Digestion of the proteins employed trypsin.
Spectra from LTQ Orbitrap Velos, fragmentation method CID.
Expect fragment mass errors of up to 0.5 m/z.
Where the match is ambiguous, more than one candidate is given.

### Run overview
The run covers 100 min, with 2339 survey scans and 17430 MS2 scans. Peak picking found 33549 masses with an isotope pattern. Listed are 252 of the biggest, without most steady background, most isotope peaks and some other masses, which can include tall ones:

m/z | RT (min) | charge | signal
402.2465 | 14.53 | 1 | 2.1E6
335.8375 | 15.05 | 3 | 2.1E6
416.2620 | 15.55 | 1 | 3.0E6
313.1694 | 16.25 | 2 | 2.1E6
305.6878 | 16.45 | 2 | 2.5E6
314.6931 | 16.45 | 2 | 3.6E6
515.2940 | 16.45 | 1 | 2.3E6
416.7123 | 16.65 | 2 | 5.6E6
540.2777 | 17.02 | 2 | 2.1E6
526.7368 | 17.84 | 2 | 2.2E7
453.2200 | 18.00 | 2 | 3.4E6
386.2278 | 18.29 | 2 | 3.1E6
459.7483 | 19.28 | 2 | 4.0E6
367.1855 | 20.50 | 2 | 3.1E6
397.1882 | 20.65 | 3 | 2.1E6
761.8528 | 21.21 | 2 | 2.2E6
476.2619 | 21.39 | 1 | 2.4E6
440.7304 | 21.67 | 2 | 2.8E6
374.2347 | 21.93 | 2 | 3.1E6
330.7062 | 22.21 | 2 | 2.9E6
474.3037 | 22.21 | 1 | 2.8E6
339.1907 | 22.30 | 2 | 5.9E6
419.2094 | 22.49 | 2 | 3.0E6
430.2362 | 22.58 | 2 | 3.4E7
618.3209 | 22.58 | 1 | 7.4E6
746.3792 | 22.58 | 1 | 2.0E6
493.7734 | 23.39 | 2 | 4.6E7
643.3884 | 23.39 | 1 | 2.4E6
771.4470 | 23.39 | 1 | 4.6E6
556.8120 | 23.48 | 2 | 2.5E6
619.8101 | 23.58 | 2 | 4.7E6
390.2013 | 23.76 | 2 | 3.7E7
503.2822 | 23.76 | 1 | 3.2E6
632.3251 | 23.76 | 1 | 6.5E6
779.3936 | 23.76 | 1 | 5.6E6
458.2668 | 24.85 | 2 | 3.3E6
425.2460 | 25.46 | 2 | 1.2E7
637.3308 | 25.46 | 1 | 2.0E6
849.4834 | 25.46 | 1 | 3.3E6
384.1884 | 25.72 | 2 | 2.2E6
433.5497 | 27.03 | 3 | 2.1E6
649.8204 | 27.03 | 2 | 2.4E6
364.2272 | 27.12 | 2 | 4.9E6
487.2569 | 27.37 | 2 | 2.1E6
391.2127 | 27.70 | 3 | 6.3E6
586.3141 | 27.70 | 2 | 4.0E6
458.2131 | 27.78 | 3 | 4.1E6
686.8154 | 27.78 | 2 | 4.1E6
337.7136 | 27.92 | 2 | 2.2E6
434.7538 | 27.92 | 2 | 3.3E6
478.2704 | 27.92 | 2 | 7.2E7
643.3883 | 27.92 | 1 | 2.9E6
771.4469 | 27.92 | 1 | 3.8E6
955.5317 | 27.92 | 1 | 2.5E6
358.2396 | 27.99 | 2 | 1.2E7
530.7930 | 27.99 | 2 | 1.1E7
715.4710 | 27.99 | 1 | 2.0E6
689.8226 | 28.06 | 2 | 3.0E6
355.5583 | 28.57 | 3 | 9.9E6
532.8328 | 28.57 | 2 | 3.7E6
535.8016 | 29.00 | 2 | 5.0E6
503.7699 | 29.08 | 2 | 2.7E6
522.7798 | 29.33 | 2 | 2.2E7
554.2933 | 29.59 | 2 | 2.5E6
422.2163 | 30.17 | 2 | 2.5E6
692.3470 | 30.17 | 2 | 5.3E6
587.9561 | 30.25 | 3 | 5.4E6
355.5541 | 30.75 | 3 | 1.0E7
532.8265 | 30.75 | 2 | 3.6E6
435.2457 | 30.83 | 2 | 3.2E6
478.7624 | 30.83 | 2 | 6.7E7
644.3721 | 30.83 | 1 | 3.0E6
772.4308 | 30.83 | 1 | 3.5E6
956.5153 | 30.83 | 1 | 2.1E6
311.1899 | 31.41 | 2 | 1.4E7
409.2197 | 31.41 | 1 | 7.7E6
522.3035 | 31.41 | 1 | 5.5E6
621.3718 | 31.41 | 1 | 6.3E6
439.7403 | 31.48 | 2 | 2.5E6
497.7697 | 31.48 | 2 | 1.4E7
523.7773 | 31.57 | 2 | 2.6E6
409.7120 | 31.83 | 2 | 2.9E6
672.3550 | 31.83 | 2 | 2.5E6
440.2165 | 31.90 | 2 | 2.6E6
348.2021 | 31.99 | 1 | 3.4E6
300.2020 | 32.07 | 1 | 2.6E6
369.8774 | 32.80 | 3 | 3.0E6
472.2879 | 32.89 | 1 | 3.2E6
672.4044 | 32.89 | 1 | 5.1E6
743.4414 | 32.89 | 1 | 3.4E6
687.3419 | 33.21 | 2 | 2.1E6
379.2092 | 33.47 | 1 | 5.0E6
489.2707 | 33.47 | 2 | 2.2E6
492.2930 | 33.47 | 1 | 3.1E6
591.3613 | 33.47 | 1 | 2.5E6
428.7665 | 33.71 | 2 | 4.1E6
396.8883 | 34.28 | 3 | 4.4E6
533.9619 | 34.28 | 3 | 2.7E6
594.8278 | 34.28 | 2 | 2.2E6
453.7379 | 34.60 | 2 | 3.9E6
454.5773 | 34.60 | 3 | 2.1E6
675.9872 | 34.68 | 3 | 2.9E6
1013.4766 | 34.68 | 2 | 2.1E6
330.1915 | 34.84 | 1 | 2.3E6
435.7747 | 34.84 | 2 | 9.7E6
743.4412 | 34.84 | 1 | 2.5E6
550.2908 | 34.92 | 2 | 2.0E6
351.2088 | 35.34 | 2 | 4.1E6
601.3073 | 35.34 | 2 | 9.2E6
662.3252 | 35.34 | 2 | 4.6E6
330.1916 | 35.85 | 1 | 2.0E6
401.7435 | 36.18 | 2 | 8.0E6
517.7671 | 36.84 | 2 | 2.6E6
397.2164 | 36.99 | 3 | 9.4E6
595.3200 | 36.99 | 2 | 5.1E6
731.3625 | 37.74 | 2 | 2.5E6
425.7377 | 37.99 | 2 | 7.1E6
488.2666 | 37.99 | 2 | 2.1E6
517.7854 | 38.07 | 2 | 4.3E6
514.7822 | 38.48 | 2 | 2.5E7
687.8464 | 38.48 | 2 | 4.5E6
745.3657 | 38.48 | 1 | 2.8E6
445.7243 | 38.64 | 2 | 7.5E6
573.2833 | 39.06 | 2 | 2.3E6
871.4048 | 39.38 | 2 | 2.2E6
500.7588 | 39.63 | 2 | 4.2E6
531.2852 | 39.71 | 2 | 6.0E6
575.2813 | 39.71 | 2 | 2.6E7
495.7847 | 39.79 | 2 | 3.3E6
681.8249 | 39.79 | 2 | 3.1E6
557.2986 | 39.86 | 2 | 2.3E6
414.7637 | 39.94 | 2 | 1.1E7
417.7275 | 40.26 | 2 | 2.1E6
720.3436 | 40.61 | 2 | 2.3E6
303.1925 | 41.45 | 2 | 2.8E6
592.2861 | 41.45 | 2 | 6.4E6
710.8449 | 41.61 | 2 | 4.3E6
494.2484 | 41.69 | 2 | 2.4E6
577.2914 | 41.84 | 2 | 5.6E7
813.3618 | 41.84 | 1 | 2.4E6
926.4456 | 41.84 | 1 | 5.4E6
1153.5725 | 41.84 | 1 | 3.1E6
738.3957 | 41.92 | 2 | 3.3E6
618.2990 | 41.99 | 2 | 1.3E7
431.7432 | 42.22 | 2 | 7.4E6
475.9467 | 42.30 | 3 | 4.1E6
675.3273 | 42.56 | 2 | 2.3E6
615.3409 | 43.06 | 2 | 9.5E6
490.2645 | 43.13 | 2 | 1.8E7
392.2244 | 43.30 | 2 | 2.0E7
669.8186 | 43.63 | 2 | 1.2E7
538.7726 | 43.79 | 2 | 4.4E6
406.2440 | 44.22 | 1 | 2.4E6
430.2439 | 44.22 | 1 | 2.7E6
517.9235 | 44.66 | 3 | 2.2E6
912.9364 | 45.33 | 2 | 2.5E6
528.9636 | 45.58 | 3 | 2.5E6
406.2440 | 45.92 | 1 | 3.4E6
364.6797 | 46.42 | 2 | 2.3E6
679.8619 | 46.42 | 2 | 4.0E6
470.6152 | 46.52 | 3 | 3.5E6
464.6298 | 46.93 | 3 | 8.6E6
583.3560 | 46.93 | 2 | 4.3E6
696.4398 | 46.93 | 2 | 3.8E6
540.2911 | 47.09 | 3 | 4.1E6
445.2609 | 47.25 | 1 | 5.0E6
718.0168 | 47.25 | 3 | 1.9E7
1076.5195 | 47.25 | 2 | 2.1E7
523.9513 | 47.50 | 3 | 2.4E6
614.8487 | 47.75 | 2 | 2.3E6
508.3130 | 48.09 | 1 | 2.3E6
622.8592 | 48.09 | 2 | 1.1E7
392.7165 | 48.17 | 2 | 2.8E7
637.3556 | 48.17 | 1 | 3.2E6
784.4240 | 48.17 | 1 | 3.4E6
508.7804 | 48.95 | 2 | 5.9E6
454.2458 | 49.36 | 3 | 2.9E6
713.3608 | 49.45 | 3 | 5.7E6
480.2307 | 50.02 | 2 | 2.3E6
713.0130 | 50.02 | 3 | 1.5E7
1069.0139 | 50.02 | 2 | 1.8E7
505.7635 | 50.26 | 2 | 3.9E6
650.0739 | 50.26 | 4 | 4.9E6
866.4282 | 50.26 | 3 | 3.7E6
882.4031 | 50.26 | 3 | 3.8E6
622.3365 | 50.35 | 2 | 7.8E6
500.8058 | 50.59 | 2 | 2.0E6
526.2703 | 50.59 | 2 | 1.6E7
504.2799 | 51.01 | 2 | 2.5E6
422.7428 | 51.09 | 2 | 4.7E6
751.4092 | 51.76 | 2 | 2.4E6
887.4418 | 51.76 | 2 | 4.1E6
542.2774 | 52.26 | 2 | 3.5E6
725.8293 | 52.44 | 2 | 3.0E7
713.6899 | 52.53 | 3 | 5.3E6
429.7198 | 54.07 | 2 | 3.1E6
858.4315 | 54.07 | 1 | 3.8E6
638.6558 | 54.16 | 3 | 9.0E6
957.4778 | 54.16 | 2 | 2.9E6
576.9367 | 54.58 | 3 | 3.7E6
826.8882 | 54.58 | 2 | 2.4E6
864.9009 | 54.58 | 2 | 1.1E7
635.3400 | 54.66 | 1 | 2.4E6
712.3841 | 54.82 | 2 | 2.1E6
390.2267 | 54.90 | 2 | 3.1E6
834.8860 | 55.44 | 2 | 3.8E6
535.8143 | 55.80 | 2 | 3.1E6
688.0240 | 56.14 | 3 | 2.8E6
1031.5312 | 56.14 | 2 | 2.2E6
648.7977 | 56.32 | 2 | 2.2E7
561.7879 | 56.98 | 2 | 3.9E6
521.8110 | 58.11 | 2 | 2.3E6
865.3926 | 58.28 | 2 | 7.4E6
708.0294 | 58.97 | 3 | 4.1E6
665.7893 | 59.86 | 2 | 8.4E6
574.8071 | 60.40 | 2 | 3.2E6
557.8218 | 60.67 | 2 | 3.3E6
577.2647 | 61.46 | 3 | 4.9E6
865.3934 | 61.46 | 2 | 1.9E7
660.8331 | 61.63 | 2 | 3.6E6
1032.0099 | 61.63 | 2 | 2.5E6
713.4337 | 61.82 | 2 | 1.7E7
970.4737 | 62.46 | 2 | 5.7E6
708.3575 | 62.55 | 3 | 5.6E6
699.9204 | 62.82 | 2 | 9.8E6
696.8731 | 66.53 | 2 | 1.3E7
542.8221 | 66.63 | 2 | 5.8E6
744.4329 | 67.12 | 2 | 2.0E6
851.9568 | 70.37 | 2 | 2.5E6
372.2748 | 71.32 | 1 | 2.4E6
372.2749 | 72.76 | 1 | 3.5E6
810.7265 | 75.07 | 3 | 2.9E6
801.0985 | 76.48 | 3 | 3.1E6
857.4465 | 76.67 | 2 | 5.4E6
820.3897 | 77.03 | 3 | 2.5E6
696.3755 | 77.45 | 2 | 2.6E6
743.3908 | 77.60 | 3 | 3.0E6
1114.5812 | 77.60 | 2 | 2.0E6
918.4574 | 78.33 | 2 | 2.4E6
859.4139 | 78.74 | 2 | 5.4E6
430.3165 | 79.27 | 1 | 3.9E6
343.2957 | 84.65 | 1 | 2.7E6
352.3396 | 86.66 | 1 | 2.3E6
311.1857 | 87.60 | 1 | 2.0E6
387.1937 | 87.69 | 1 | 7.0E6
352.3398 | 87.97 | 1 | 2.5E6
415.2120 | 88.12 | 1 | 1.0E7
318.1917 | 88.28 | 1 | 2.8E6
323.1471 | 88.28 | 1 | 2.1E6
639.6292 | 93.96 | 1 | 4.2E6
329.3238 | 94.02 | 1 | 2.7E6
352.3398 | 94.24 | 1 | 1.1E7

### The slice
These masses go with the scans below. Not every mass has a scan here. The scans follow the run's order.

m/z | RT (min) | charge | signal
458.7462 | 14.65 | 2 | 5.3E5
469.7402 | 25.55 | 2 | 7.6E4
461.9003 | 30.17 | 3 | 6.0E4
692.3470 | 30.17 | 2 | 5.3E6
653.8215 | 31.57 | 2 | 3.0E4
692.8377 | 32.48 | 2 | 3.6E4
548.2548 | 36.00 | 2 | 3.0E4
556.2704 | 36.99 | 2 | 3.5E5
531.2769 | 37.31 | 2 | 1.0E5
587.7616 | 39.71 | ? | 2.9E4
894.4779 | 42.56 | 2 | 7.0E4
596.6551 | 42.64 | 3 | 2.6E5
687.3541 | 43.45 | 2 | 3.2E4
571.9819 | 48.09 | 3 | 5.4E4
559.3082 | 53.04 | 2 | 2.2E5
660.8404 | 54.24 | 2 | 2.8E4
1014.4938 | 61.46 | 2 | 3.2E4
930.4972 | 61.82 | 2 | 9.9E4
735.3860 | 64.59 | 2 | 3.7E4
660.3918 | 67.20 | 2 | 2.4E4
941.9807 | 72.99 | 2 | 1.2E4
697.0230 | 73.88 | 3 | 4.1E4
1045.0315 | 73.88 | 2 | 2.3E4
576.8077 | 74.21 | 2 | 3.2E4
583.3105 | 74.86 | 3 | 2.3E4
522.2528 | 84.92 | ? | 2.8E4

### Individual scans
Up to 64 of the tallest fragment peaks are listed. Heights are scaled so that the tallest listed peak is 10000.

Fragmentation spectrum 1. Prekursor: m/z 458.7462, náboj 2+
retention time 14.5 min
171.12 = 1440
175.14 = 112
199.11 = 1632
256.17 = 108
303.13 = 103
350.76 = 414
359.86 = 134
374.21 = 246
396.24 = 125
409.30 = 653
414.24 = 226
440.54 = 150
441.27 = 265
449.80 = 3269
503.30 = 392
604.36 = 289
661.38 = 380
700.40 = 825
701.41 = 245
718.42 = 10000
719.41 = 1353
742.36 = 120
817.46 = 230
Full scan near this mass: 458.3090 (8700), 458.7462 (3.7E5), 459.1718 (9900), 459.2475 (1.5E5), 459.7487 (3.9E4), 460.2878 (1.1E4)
Likeliest peptide: VVGGTEAQR
Confidence in the match: 0.99
Other candidates: none close
Fragment assignments: 171.12 [a2], 175.14 [y1], 199.11 [b2], 256.17 [b3], 303.13 [y2], 350.76 [y7-H2O++], 374.21 [y3], 396.24 [b5-H2O], 409.30 [y8++], 414.24 [b5], 449.80 [precursor-H2O++], 503.30 [y4], 604.36 [y5], 661.38 [y6], 700.40 [y7-H2O], 718.42 [y7], 719.41 [y7 M+1], 742.36 [b8], 817.46 [y8]

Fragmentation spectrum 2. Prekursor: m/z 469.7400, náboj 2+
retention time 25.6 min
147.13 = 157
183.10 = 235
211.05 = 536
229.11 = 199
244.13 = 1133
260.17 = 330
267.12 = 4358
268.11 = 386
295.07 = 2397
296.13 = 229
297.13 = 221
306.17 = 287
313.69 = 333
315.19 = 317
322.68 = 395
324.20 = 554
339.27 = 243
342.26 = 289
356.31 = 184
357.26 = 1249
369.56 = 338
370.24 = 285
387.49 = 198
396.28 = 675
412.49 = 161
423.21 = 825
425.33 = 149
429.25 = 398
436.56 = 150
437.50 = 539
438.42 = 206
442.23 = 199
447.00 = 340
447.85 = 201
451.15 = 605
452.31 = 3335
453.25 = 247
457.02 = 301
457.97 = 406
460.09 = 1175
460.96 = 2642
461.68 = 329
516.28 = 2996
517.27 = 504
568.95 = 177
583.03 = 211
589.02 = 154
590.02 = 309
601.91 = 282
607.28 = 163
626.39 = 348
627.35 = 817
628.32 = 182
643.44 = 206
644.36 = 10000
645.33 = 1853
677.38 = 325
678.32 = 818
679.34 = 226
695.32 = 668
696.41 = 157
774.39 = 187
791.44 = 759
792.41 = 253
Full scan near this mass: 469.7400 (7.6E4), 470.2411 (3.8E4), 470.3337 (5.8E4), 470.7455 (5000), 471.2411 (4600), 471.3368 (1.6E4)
Likeliest peptide: FFQSNAPK
Confidence in the match: 0.99
Other candidates: none close
Fragment assignments: 147.13 [y1], 244.13 [y2], 267.12 [a2], 295.07 [b2], 315.19 [y3], 322.68 [y6++], 423.21 [b3], 429.25 [y4], 460.96 [precursor-H2O++], 516.28 [y5], 517.27 [y5 M+1], 626.39 [y6-H2O], 627.35 [y6-NH3], 628.32 [y6-NH3 M+1], 644.36 [y6], 645.33 [y6 M+1], 677.38 [b6-H2O], 678.32 [b6-NH3], 679.34 [b6-NH3 M+1], 695.32 [b6], 696.41 [b6 M+1], 791.44 [y7], 792.41 [b7]

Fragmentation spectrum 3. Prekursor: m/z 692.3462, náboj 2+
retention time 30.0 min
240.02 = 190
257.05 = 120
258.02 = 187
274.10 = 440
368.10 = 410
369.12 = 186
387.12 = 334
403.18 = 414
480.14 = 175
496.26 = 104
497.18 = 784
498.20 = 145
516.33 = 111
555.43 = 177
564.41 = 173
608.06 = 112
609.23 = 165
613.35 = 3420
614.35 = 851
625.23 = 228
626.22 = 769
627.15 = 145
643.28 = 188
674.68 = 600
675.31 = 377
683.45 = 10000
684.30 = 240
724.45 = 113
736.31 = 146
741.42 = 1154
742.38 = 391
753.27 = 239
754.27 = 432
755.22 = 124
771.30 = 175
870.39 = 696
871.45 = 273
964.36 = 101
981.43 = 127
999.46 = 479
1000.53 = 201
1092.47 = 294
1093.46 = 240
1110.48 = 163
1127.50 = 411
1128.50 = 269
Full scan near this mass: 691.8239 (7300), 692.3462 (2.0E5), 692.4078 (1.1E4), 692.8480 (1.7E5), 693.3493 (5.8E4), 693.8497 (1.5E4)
Likeliest peptide: QQQEEQPLEVR
Confidence in the match: 0.99
Other candidates: none close
Fragment assignments: 274.10 [y2], 368.10 [b3-NH3], 403.18 [y3], 497.18 [b4-NH3], 613.35 [y5], 614.35 [y5 M+1], 625.23 [b5-H2O], 626.22 [b5-NH3], 627.15 [b5-NH3 M+1], 683.45 [precursor-H2O++], 741.42 [y6], 742.38 [y6 M+1], 753.27 [b6-H2O], 754.27 [b6-NH3], 755.22 [b6-NH3 M+1], 771.30 [b6], 870.39 [y7], 871.45 [y7 M+1], 999.46 [y8], 1000.53 [y8 M+1], 1092.47 [b9-H2O], 1127.50 [y9], 1128.50 [y9 M+1]

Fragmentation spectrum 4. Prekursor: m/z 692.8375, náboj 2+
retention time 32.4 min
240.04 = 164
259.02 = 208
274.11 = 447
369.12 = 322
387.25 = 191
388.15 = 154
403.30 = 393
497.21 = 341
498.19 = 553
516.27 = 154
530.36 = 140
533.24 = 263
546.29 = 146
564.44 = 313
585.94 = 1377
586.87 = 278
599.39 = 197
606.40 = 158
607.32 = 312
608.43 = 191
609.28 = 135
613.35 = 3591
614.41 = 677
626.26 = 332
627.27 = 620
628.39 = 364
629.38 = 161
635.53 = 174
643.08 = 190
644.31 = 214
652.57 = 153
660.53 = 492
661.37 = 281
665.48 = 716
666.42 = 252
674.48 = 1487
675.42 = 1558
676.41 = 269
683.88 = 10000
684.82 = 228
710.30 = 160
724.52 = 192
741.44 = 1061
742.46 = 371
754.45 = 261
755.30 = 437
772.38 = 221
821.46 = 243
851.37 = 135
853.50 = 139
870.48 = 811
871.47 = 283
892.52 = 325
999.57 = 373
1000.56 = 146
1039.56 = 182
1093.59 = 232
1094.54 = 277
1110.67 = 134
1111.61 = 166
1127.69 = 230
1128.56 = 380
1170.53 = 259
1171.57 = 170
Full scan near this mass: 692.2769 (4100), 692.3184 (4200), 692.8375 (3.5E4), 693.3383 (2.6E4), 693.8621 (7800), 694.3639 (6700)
Likeliest peptide: Q[+0.9840]QQEEQPLEVR
Confidence in the match: 0.40
Other candidates: QQ[+0.9840]QEEQPLEVR 0.30; QQQ[+0.9840]EEQPLEVR 0.30
Same sequence; the site is what is uncertain.
Fragment assignments (best match): 274.11 [y2], 369.12 [b3-NH3], 403.30 [y3], 497.21 [b4-H2O], 498.19 [b4-NH3], 564.44 [y9++], 613.35 [y5], 614.41 [y5 M+1], 626.26 [b5-H2O], 627.27 [b5-NH3], 644.31 [b5], 683.88 [precursor-H2O++], 741.44 [y6], 742.46 [y6 M+1], 754.45 [b6-H2O], 755.30 [b6-NH3], 772.38 [b6], 870.48 [y7], 871.47 [y7 M+1], 999.57 [y8], 1000.56 [y8 M+1], 1093.59 [b9-H2O], 1094.54 [b9-NH3], 1127.69 [y9]

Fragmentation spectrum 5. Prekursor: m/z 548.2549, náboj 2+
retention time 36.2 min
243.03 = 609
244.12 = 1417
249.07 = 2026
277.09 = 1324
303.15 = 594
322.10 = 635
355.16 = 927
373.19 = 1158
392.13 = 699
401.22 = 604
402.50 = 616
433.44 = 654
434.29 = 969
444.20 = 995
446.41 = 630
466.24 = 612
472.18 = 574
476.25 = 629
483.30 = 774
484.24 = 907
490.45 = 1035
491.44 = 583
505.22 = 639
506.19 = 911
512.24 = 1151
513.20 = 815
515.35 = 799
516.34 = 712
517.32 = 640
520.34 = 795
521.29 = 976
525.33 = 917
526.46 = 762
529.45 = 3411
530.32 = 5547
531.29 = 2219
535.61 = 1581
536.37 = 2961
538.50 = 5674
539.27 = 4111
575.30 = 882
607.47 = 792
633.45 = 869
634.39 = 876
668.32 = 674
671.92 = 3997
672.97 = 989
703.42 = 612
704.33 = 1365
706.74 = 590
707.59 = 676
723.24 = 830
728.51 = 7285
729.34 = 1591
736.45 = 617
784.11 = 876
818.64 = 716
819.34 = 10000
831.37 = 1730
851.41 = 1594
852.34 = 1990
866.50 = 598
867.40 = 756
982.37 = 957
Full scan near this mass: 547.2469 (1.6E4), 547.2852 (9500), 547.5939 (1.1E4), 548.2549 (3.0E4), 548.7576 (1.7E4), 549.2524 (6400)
Likeliest peptide: LYDEMAEPK
Confidence in the match: 0.99
Other candidates: none close
Fragment assignments: 244.12 [y2], 249.07 [a2], 277.09 [b2], 355.16 [y3-H2O], 373.19 [y3], 392.13 [b3], 444.20 [y4], 521.29 [b4], 575.30 [y5], 704.33 [y6], 723.24 [b6], 819.34 [y7], 852.34 [b7], 982.37 [y8]

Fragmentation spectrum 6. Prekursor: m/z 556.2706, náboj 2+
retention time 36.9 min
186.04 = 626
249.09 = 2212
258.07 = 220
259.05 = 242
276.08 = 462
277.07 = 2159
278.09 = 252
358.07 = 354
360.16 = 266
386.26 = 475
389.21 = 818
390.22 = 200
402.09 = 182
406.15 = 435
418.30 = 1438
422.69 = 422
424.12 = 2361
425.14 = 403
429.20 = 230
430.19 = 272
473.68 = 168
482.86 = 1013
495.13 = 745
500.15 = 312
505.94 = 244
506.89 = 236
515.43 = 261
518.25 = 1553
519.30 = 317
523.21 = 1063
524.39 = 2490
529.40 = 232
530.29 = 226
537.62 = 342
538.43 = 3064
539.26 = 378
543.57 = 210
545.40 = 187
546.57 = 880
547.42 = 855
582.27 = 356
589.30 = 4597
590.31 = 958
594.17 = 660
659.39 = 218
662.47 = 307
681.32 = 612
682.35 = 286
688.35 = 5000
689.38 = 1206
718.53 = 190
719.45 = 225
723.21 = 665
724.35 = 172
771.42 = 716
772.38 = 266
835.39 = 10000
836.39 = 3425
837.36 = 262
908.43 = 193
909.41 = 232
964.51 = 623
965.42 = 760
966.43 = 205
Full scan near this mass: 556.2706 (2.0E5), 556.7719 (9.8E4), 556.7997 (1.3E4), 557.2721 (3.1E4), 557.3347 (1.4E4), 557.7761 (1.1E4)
Likeliest peptide: FEM[+15.9949]VAEIEK
Confidence in the match: 0.99
Other candidates: none close
Fragment assignments: 249.09 [a2], 258.07 [y2-H2O], 276.08 [y2], 277.07 [b2], 389.21 [y3], 390.22 [y3 M+1], 406.15 [b3-H2O], 418.30 [y7++], 424.12 [b3], 425.14 [b3 M+1], 482.86 [y8++], 500.15 [y4-H2O], 518.25 [y4], 519.30 [y4 M+1], 523.21 [b4], 589.30 [y5], 590.31 [y5 M+1], 594.17 [b5], 688.35 [y6], 689.38 [y6 M+1], 723.21 [b6], 724.35 [b6 M+1], 835.39 [y7], 964.51 [y8], 965.42 [b8], 966.43 [b8 M+1]

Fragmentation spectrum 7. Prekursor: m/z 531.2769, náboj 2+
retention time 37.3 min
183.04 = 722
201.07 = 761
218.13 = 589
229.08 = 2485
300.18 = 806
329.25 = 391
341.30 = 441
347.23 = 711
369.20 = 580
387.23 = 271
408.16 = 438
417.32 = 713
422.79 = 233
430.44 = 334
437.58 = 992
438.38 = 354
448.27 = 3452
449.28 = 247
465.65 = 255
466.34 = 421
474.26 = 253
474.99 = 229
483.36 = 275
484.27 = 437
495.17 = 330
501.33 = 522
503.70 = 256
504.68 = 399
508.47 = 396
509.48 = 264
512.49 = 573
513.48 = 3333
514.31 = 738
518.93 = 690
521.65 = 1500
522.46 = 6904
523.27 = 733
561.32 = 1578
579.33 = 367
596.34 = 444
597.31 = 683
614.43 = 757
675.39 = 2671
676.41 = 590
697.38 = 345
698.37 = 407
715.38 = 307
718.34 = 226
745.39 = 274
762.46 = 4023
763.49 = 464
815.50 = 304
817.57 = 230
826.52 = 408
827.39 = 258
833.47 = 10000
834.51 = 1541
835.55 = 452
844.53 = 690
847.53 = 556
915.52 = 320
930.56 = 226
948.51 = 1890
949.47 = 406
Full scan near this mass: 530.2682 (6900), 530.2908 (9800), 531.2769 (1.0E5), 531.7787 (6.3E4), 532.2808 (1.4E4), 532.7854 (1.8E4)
Likeliest peptide: LDASNLTEAK
Confidence in the match: 0.99
Other candidates: none close
Fragment assignments: 218.13 [y2], 229.08 [b2], 300.18 [b3], 347.23 [y3], 369.20 [b4-H2O], 387.23 [b4], 448.27 [y4], 449.28 [y4 M+1], 484.27 [b5-NH3], 501.33 [b5], 522.46 [precursor-H2O++], 561.32 [y5], 596.34 [b6-H2O], 597.31 [b6-NH3], 614.43 [b6], 675.39 [y6], 676.41 [y6 M+1], 697.38 [b7-H2O], 698.37 [b7-NH3], 715.38 [b7], 745.39 [y7-NH3], 762.46 [y7], 763.49 [y7 M+1], 815.50 [y8-H2O], 826.52 [b8-H2O], 833.47 [y8], 834.51 [y8 M+1], 844.53 [b8], 915.52 [b9], 930.56 [y9-H2O], 948.51 [y9], 949.47 [y9 M+1]

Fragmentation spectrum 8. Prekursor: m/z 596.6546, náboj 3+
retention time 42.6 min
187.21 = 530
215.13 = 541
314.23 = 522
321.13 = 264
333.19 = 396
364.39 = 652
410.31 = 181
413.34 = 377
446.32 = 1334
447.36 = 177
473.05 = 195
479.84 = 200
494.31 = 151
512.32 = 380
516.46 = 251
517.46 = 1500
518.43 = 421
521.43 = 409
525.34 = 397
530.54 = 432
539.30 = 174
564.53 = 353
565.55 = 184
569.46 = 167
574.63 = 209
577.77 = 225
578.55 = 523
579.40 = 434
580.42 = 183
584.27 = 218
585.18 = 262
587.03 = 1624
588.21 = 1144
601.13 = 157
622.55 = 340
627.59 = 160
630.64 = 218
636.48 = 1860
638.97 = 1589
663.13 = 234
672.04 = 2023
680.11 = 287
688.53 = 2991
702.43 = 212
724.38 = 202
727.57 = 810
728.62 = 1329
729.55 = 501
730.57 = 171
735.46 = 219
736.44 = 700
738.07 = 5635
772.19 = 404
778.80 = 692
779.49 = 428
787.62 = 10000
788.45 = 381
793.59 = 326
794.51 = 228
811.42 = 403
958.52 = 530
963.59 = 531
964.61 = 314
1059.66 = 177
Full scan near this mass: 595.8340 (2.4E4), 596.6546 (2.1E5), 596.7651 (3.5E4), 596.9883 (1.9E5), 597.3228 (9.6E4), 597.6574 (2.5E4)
Likeliest peptide: TLVVVTDDDKNAALSAR
Confidence in the match: 0.99
Other candidates: none close
Fragment assignments: 187.21 [a2], 215.13 [b2], 314.23 [b3], 333.19 [y3], 413.34 [b4], 446.32 [y4], 447.36 [y4 M+1], 512.32 [b5], 517.46 [y5], 518.43 [y5 M+1], 636.48 [b12++], 638.97 [y12++], 672.04 [b13++], 688.53 [y13++], 702.43 [y7], 728.62 [b14++], 738.07 [y14++], 772.19 [b15++], 787.62 [y15++], 958.52 [b9]

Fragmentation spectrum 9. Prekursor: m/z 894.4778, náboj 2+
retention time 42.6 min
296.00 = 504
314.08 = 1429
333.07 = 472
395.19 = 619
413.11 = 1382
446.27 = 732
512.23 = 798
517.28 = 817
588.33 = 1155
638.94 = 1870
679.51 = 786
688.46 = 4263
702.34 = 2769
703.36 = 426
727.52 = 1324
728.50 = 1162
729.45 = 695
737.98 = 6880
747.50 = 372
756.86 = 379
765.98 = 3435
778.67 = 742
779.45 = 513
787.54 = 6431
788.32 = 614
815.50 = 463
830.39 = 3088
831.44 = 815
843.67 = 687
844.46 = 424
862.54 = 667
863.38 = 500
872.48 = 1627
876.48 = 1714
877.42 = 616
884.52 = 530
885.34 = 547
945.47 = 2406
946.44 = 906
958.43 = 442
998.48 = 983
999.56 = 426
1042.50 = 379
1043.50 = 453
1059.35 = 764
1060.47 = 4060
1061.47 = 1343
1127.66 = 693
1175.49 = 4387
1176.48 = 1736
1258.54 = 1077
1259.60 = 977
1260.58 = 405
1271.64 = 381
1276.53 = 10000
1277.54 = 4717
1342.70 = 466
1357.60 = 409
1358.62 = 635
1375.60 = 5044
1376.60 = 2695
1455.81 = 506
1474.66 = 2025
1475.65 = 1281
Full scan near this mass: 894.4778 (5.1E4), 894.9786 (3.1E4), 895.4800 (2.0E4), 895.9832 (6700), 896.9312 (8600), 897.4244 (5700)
Same neutral mass as scan 8, at another charge and at about the same time. Shared peaks include scan 8's y3, y4, y5, y7, y12++, y13++, y14++ and y15++.
Likeliest peptide: TLVVVTDDDKNAALSAR
Confidence in the match: 0.99
Other candidates: none close
Fragment assignments: 296.00 [b3-H2O], 314.08 [b3], 333.07 [y3], 395.19 [b4-H2O], 413.11 [b4], 446.27 [y4], 512.23 [b5], 517.28 [y5], 588.33 [y6 or y11++], 638.94 [y12++], 688.46 [y13++], 702.34 [y7], 703.36 [y7 M+1], 737.98 [y14++], 787.54 [y15++], 830.39 [y8], 831.44 [y8 M+1], 885.34 [precursor-H2O++], 945.47 [y9], 946.44 [y9 M+1], 958.43 [b9], 1042.50 [y10-H2O], 1043.50 [y10-NH3], 1060.47 [y10], 1061.47 [y10 M+1], 1175.49 [y11], 1176.48 [y11 M+1], 1258.54 [y12-H2O], 1259.60 [y12-H2O M+1], 1271.64 [b12], 1276.53 [y12], 1277.54 [y12 M+1], 1342.70 [b13], 1357.60 [y13-H2O], 1358.62 [y13-NH3], 1375.60 [y13], 1376.60 [y13 M+1], 1455.81 [b14], 1474.66 [y14], 1475.65 [y14 M+1]

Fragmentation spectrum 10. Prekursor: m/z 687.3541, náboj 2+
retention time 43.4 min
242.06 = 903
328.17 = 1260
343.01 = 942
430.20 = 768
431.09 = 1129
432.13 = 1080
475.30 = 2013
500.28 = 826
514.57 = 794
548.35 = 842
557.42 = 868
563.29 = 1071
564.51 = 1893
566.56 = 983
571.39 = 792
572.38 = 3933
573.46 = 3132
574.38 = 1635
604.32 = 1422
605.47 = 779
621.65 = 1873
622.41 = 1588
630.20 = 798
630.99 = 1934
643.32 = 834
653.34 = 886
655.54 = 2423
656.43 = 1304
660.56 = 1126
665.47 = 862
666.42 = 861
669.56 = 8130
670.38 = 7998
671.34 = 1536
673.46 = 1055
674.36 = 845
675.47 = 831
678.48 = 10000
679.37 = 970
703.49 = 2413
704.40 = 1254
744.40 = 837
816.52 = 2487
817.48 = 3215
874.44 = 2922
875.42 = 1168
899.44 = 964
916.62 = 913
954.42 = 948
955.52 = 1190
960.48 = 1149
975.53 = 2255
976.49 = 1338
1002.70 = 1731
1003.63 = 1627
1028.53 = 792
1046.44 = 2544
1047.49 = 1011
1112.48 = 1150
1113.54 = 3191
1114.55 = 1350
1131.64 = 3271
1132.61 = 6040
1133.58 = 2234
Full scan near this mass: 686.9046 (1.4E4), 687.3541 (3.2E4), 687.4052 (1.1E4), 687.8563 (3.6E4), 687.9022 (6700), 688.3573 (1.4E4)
Likeliest peptide: DLVATGNEVTAGAR
Confidence in the match: 0.99
Other candidates: none close
Fragment assignments: 328.17 [b3], 475.30 [y5], 500.28 [b5], 557.42 [b6], 574.38 [y6], 630.20 [y13++], 653.34 [b7-H2O], 678.48 [precursor-H2O++], 703.49 [y7], 704.40 [y7 M+1], 817.48 [y8], 874.44 [y9], 875.42 [y9 M+1], 899.44 [b9], 975.53 [y10], 976.49 [y10 M+1], 1028.53 [y11-H2O], 1046.44 [y11], 1047.49 [y11 M+1]

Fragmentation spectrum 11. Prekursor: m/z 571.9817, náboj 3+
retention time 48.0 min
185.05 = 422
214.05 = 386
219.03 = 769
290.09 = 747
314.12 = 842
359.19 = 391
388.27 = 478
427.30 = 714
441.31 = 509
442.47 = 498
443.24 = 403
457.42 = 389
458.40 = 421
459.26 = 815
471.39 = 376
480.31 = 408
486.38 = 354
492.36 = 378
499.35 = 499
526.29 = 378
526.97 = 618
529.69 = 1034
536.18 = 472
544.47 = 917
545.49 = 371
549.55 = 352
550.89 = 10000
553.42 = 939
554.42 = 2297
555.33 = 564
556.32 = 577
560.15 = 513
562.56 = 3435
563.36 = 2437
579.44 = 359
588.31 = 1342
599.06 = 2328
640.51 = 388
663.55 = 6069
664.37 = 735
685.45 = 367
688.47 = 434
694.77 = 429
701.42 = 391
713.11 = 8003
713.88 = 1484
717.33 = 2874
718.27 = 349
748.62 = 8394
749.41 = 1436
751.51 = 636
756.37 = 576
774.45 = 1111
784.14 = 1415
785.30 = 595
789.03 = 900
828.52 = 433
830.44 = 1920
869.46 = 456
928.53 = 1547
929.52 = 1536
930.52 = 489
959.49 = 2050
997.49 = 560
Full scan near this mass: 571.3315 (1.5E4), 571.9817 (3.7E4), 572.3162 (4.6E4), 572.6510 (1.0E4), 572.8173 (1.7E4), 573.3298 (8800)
Likeliest peptide: M[+15.9949]AAVEAQLLPETLRR
Confidence in the match: 0.99
Other candidates: none close
Fragment assignments: 219.03 [b2], 290.09 [b3], 314.12 [y2-NH3], 359.19 [b7++], 427.30 [y3-NH3], 554.42 [y9-H2O++], 599.06 [y10++], 663.55 [y11++], 713.11 [y12++], 717.33 [b7], 718.27 [b7 M+1], 748.62 [y13++], 784.14 [y14++], 830.44 [b8], 997.49 [y8]

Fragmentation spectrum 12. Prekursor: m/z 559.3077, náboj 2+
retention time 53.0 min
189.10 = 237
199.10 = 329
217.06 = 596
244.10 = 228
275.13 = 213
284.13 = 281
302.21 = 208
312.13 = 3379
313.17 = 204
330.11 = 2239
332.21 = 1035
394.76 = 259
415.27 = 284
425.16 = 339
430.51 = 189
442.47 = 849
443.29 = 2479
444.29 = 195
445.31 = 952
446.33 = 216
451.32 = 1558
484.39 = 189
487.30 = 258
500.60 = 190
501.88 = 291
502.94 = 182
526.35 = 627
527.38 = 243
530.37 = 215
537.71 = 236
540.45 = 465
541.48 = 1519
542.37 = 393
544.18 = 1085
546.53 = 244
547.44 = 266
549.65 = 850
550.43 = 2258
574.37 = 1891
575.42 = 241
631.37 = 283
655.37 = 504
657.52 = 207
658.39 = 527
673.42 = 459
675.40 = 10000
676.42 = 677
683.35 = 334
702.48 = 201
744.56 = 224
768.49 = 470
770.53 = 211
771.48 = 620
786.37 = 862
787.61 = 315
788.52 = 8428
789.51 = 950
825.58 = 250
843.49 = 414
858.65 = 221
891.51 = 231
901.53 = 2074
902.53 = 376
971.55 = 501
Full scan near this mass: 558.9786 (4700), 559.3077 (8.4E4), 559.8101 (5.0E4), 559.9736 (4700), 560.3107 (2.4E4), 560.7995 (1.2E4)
Likeliest peptide: DTIITELGQK
Confidence in the match: 0.99
Other candidates: none close
Fragment assignments: 189.10 [a2], 199.10 [b2-H2O], 217.06 [b2], 275.13 [y2], 302.21 [a3], 312.13 [b3-H2O], 330.11 [b3], 332.21 [y3], 394.76 [y7++], 415.27 [a4], 425.16 [b4-H2O], 442.47 [y8-H2O++], 443.29 [b4], 444.29 [b4 M+1], 445.31 [y4], 446.33 [y4 M+1], 451.32 [y8++], 501.88 [y9++], 526.35 [b5-H2O], 527.38 [b5-H2O M+1], 544.18 [b5], 550.43 [precursor-H2O++], 574.37 [y5], 575.42 [y5 M+1], 655.37 [b6-H2O], 658.39 [y6-NH3], 673.42 [b6], 675.40 [y6], 676.42 [y6 M+1], 768.49 [b7-H2O], 770.53 [y7-H2O], 771.48 [y7-NH3], 786.37 [b7], 788.52 [y7], 789.51 [y7 M+1], 843.49 [b8], 901.53 [y8], 902.53 [y8 M+1], 971.55 [b9]

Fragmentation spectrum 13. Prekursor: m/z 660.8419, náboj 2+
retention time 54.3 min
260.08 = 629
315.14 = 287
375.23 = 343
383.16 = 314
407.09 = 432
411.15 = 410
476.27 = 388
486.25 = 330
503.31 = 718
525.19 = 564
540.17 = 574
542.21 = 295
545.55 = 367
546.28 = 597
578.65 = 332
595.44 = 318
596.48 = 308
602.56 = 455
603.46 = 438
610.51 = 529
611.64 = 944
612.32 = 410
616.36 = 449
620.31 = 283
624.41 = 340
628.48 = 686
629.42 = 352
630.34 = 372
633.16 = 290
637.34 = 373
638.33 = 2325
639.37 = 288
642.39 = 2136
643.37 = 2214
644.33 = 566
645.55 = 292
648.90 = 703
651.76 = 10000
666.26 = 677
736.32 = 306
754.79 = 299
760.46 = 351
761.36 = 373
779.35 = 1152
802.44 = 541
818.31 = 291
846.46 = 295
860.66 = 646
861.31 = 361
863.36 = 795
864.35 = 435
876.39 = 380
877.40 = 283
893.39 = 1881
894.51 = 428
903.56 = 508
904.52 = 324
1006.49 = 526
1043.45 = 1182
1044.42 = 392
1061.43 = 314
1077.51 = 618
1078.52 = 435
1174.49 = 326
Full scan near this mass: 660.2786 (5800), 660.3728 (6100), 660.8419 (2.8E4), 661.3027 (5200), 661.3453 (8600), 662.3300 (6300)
Likeliest peptide: QDALNIYQDIK
Confidence in the match: 0.99
Other candidates: none close
Fragment assignments: 260.08 [y2], 315.14 [b3], 375.23 [y3], 411.15 [b4-NH3], 486.25 [y4-NH3], 503.31 [y4], 525.19 [b5-NH3], 542.21 [b5], 637.34 [b6-H2O], 638.33 [b6-NH3], 639.37 [b6-NH3 M+1], 651.76 [precursor-H2O++], 666.26 [y5], 761.36 [y6-H2O], 779.35 [y6], 818.31 [b7], 876.39 [y7-NH3], 893.39 [y7], 894.51 [y7 M+1], 1006.49 [y8], 1043.45 [b9-H2O], 1061.43 [b9], 1077.51 [y9], 1078.52 [y9 M+1], 1174.49 [b10]

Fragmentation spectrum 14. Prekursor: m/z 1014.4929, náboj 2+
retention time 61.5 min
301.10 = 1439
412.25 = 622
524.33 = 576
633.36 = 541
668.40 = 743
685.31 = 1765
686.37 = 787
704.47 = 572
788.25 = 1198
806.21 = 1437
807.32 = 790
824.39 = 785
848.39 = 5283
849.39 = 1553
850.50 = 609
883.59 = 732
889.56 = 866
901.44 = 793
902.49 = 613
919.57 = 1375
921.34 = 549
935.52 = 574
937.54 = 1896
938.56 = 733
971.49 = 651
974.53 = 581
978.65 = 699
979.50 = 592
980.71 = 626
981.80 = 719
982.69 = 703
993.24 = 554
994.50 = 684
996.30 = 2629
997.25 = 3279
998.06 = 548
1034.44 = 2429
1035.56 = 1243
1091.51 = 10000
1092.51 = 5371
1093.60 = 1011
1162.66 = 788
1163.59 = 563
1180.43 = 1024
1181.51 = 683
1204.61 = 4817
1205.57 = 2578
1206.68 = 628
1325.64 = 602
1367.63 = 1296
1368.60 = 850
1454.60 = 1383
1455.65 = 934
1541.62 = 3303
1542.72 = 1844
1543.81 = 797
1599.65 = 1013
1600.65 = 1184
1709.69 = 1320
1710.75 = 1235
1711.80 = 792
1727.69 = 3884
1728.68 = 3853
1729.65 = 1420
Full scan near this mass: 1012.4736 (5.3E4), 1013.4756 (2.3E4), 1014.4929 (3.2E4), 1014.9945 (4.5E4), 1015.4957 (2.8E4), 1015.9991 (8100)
Likeliest peptide: ASQSISSYLGWYQQQPGK
Confidence in the match: 0.99
Other candidates: none close
Fragment assignments: 301.10 [y3], 412.25 [y4-NH3], 633.36 [a7], 668.40 [y6-NH3], 685.31 [y6], 686.37 [y6 M+1], 806.21 [b8-H2O], 824.39 [b8], 848.39 [y7], 849.39 [y7 M+1], 935.52 [y16++], 937.54 [b9], 938.56 [b9 M+1], 994.50 [b10], 1034.44 [y8], 1035.56 [y8 M+1], 1091.51 [y9], 1092.51 [y9 M+1], 1180.43 [b11], 1181.51 [b11 M+1], 1204.61 [y10], 1205.57 [y10 M+1], 1325.64 [b12-H2O], 1367.63 [y11], 1368.60 [y11 M+1], 1454.60 [y12 or b13-NH3], 1541.62 [y13], 1542.72 [y13 M+1], 1599.65 [b14], 1600.65 [b14 M+1], 1709.69 [b15-H2O], 1727.69 [b15], 1728.68 [b15 M+1]

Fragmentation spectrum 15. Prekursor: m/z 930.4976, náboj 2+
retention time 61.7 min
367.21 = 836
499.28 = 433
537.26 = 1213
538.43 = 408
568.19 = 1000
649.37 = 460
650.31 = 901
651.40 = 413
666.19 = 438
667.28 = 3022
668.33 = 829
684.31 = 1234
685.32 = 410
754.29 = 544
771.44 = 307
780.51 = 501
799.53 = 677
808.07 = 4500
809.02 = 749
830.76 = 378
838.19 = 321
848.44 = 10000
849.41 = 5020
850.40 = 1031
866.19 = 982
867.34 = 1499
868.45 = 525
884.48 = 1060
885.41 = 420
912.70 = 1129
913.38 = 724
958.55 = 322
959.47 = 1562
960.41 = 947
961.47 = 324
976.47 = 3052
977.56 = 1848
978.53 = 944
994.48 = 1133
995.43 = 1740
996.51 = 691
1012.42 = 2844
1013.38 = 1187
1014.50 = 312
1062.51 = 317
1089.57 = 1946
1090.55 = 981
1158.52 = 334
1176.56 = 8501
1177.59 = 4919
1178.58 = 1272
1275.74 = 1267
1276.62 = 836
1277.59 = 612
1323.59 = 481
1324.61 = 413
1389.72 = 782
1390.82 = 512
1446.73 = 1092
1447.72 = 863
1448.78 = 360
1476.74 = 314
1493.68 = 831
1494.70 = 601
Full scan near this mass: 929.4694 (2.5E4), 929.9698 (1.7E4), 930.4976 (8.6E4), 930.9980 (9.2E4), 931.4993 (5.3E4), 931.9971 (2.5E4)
Likeliest peptide: GQDLGNVSLQPTLGIGYK
Confidence in the match: 0.99
Other candidates: none close
Fragment assignments: 367.21 [y3], 537.26 [y5], 538.43 [y5 M+1], 568.19 [b6-NH3], 650.31 [y6], 651.40 [y6 M+1], 666.19 [b7-H2O], 667.28 [b7-NH3], 668.33 [b7-NH3 M+1], 684.31 [b7], 685.32 [b7 M+1], 754.29 [b8-NH3], 780.51 [y15++], 848.44 [y8], 849.41 [y8 M+1], 867.34 [b9-NH3], 868.45 [b9-NH3 M+1], 884.48 [b9], 885.41 [b9 M+1], 958.55 [y9-H2O], 959.47 [y9-NH3], 960.41 [y9-NH3 M+1], 976.47 [y9], 977.56 [y9 M+1], 994.48 [b10-H2O], 995.43 [b10-NH3], 996.51 [b10-NH3 M+1], 1012.42 [b10], 1013.38 [b10 M+1], 1089.57 [y10], 1090.55 [y10 M+1], 1158.52 [y11-H2O], 1176.56 [y11], 1177.59 [y11 M+1], 1275.74 [y12], 1276.62 [y12 M+1], 1323.59 [b13], 1324.61 [b13 M+1], 1389.72 [y13], 1390.82 [y13 M+1], 1446.73 [y14], 1447.72 [y14 M+1], 1476.74 [b15-NH3], 1493.68 [b15], 1494.70 [b15 M+1]

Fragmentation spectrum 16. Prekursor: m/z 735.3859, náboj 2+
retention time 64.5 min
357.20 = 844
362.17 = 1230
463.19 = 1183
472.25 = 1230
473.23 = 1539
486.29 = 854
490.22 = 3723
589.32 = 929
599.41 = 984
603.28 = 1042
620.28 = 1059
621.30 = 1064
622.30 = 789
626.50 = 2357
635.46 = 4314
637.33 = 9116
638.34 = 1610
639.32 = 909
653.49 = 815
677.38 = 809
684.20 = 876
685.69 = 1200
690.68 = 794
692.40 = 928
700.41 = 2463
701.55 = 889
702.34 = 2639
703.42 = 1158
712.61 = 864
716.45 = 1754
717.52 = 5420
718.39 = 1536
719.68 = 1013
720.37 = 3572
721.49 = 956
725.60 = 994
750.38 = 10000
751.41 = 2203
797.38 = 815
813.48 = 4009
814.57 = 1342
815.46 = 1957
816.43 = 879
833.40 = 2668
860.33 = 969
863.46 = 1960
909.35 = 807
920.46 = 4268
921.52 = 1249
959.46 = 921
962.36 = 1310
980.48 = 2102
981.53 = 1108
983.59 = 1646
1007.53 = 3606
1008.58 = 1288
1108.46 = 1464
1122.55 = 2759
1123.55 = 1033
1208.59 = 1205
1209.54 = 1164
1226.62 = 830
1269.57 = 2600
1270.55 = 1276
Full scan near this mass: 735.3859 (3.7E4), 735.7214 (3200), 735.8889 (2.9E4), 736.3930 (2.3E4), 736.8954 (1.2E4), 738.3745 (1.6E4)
Likeliest peptide: VTFDSGILFQTNK
Confidence in the match: 0.99
Other candidates: none close
Fragment assignments: 362.17 [y3], 463.19 [b4], 472.25 [y4-H2O], 473.23 [y4-NH3], 490.22 [y4], 589.32 [b6-H2O], 620.28 [y5-NH3], 635.46 [y11++], 637.33 [y5], 638.34 [y5 M+1], 702.34 [b7-H2O], 703.42 [b7-H2O M+1], 720.37 [b7], 721.49 [b7 M+1], 750.38 [y6], 751.41 [y6 M+1], 815.46 [b8-H2O], 816.43 [b8-H2O M+1], 833.40 [b8], 863.46 [y7], 920.46 [y8], 921.52 [y8 M+1], 980.48 [b9], 981.53 [b9 M+1], 1007.53 [y9], 1008.58 [y9 M+1], 1108.46 [b10], 1122.55 [y10], 1123.55 [y10 M+1], 1269.57 [y11], 1270.55 [y11 M+1]

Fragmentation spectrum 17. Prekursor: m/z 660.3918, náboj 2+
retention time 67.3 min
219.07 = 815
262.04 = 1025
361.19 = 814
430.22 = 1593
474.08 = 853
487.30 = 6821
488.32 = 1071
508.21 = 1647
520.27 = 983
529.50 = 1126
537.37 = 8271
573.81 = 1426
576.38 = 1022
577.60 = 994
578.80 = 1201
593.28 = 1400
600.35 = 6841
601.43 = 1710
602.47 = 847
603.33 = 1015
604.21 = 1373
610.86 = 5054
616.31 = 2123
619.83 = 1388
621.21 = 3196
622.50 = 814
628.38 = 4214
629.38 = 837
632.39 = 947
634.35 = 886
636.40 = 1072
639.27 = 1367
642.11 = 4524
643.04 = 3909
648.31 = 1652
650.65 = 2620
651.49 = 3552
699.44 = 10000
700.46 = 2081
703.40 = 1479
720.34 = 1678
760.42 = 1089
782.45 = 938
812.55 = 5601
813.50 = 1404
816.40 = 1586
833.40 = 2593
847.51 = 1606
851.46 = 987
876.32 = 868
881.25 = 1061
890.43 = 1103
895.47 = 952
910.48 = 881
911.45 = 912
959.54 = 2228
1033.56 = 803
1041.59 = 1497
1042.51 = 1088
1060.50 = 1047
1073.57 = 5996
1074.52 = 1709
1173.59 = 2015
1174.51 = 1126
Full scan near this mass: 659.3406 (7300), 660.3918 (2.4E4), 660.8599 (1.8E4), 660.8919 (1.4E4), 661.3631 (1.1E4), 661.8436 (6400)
Likeliest peptide: VFNM[+15.9949]IVLGGLLK
Confidence in the match: 0.99
Other candidates: none close
Fragment assignments: 219.07 [a2], 361.19 [b3], 430.22 [y4], 487.30 [y5], 488.32 [y5 M+1], 508.21 [b4], 537.37 [y10++], 593.28 [a5], 600.35 [y6], 601.43 [y6 M+1], 603.33 [b5-H2O], 604.21 [b5-NH3], 610.86 [y11++], 621.21 [b5], 651.49 [precursor-H2O++], 699.44 [y7], 700.46 [y7 M+1], 720.34 [b6], 812.55 [y8], 813.50 [y8 M+1], 816.40 [b7-NH3], 833.40 [b7], 890.43 [b8], 959.54 [y9], 1060.50 [b10], 1073.57 [y10], 1074.52 [y10 M+1], 1173.59 [b11], 1174.51 [b11 M+1]

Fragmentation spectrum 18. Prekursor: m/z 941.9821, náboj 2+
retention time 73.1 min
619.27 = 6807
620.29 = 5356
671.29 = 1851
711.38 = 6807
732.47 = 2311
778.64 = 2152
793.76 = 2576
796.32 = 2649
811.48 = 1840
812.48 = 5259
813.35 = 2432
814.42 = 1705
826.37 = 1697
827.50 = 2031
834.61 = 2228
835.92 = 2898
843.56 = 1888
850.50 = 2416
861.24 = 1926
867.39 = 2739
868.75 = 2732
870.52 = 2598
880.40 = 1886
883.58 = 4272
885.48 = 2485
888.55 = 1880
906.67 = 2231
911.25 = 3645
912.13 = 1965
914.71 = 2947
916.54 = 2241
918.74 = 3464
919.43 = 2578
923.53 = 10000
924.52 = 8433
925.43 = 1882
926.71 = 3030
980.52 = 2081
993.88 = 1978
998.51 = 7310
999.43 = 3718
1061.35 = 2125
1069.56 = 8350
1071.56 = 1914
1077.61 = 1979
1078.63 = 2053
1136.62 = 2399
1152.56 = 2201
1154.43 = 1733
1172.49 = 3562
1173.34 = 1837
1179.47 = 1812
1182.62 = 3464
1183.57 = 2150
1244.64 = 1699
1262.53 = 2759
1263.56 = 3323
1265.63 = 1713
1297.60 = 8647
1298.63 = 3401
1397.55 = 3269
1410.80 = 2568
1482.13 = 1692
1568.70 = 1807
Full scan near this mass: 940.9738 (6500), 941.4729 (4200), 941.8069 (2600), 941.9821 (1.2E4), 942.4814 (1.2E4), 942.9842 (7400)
Likeliest peptide: TQGDAIDLADATPWIAPK
Confidence in the match: 0.99
Other candidates: none close
Fragment assignments: 711.38 [y6], 796.32 [b8-H2O], 812.48 [y7], 813.35 [y7 M+1], 814.42 [b8], 827.50 [y16++], 867.39 [b9-H2O], 883.58 [y8], 885.48 [b9], 980.52 [y9-H2O], 998.51 [y9], 999.43 [y9 M+1], 1069.56 [y10], 1071.56 [b11], 1154.43 [b12-H2O], 1172.49 [b12], 1173.34 [b12 M+1], 1182.62 [y11], 1183.57 [y11 M+1], 1297.60 [y12], 1298.63 [y12 M+1], 1410.80 [y13], 1568.70 [b15]

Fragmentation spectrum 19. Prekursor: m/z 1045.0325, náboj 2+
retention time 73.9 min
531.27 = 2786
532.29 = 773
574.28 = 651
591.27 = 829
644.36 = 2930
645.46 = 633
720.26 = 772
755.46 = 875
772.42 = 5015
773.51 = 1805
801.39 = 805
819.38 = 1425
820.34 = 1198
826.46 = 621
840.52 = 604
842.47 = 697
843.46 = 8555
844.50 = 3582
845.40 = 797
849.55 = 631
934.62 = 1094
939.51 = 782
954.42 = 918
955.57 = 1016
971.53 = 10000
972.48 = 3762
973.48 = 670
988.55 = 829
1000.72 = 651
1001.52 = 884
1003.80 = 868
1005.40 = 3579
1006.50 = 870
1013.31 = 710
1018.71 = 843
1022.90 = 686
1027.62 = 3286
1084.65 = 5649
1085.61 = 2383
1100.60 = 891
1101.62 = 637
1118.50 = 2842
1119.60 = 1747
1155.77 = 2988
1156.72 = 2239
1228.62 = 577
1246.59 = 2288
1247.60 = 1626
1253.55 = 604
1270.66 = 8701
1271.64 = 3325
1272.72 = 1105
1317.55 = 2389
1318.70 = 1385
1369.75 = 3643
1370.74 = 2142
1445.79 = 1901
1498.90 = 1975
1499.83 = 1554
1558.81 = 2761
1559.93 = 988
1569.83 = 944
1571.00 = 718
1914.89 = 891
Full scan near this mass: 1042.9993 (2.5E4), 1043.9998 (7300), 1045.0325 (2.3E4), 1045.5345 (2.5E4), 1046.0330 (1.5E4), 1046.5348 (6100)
Likeliest peptide: DADFADALDALKAQITPWK
Confidence in the match: 0.98
Other candidates: none close
Fragment assignments: 531.27 [y4], 532.29 [y4 M+1], 644.36 [y5], 645.46 [y5 M+1], 755.46 [y6-NH3], 772.42 [y6], 773.51 [y6 M+1], 801.39 [b8-H2O], 819.38 [b8], 826.46 [y7-NH3], 843.46 [y7], 844.50 [y7 M+1], 971.53 [y8], 972.48 [y8 M+1], 1005.40 [b10], 1006.50 [b10 M+1], 1084.65 [y9], 1085.61 [y9 M+1], 1118.50 [b11], 1119.60 [b11 M+1], 1155.77 [y10], 1156.72 [y10 M+1], 1228.62 [b12-H2O], 1246.59 [b12], 1247.60 [b12 M+1], 1253.55 [y11-NH3], 1270.66 [y11], 1271.64 [y11 M+1], 1317.55 [b13], 1318.70 [b13 M+1], 1445.79 [b14], 1558.81 [b15], 1559.93 [b15 M+1], 1569.83 [y14], 1571.00 [y14 M+1]

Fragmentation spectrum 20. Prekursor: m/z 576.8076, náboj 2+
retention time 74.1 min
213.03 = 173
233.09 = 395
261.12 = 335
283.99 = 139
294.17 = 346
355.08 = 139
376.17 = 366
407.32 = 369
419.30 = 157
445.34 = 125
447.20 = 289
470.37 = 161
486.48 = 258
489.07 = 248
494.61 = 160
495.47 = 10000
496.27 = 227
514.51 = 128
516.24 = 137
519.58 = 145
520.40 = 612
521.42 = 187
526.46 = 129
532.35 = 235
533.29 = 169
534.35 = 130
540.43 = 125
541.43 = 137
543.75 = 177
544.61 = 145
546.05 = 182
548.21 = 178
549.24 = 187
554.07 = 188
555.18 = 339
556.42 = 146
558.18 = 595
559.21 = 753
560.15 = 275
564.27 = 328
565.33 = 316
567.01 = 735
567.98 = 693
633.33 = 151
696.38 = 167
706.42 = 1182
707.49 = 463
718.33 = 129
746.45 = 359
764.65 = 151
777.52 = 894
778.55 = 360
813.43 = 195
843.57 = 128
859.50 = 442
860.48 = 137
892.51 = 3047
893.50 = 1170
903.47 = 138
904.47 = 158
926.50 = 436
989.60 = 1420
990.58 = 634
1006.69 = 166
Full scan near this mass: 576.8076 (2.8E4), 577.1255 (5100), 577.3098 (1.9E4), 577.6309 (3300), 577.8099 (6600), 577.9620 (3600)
Likeliest peptide: YPDAWLLFK
Confidence in the match: 0.99
Other candidates: none close
Fragment assignments: 233.09 [a2], 261.12 [b2], 294.17 [y2], 376.17 [b3], 407.32 [y3], 447.20 [b4], 495.47 [y8++], 520.40 [y4], 521.42 [y4 M+1], 706.42 [y5], 707.49 [y5 M+1], 746.45 [b6], 777.52 [y6], 778.55 [y6 M+1], 859.50 [b7], 860.48 [b7 M+1], 892.51 [y7], 893.50 [y7 M+1], 989.60 [y8], 990.58 [y8 M+1]

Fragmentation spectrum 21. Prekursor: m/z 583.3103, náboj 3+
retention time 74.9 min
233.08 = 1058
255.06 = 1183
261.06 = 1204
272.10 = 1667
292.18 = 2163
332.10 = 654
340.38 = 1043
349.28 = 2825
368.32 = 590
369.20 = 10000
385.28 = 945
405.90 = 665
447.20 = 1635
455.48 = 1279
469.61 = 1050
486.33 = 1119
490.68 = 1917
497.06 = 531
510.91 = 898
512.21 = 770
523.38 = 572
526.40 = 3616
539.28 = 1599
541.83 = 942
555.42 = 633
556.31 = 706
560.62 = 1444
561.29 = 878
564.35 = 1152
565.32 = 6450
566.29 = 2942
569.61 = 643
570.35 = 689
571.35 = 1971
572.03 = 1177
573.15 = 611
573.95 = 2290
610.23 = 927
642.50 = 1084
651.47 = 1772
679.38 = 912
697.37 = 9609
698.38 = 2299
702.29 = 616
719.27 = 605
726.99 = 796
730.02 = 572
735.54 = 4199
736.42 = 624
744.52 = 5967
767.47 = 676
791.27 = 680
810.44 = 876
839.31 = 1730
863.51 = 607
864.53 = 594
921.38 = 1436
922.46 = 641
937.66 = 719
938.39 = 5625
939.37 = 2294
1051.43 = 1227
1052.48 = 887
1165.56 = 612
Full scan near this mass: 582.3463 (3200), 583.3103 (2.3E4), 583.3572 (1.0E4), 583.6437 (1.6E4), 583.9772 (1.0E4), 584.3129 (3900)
Likeliest peptide: FIWYN[+0.9840]NVINPTLPR
Confidence in the match: 0.70
Other candidates: FIWYNN[+0.9840]VINPTLPR 0.30
Same sequence; the site is what is uncertain.
Fragment assignments (best match): 233.08 [a2], 255.06 [y2-NH3], 261.06 [b2], 272.10 [y2], 292.18 [y5++], 349.28 [y6++], 385.28 [y3], 405.90 [y7++], 447.20 [b3], 455.48 [y8++], 469.61 [b7++], 486.33 [y4], 512.21 [y9++], 526.40 [b8++], 565.32 [y5-H2O], 569.61 [y10++], 610.23 [b4], 642.50 [y11-H2O++], 651.47 [y11++], 679.38 [y6-H2O], 697.37 [y6], 698.38 [y6 M+1], 730.02 [b12-H2O++], 735.54 [y12-H2O++], 744.52 [y12++], 810.44 [y7], 839.31 [b6], 921.38 [b7-NH3], 922.46 [b7-NH3 M+1], 938.39 [b7], 939.37 [b7 M+1], 1051.43 [b8], 1052.48 [b8 M+1], 1165.56 [b9]

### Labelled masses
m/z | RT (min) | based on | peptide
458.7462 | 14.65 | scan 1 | VVGGTEAQR
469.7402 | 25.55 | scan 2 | FFQSNAPK
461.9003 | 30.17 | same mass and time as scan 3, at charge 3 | QQQEEQPLEVR
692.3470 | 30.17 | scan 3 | QQQEEQPLEVR
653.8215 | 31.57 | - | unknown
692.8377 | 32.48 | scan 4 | Q[+0.9840]QQEEQPLEVR (site uncertain)
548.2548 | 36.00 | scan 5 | LYDEMAEPK
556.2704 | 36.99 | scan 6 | FEM[+15.9949]VAEIEK
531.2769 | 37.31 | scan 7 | LDASNLTEAK
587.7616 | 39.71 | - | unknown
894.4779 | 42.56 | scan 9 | TLVVVTDDDKNAALSAR
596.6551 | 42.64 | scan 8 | TLVVVTDDDKNAALSAR
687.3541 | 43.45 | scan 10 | DLVATGNEVTAGAR
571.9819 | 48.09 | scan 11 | M[+15.9949]AAVEAQLLPETLRR
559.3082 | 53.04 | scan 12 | DTIITELGQK
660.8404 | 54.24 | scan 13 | QDALNIYQDIK
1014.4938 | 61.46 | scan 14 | ASQSISSYLGWYQQQPGK
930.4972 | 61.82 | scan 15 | GQDLGNVSLQPTLGIGYK
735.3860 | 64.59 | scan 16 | VTFDSGILFQTNK
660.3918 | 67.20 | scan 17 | VFNM[+15.9949]IVLGGLLK
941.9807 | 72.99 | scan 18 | TQGDAIDLADATPWIAPK
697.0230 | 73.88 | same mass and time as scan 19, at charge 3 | DADFADALDALKAQITPWK
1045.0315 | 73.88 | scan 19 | DADFADALDALKAQITPWK
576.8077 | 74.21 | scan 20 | YPDAWLLFK
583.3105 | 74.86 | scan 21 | FIWYN[+0.9840]NVINPTLPR (site uncertain)
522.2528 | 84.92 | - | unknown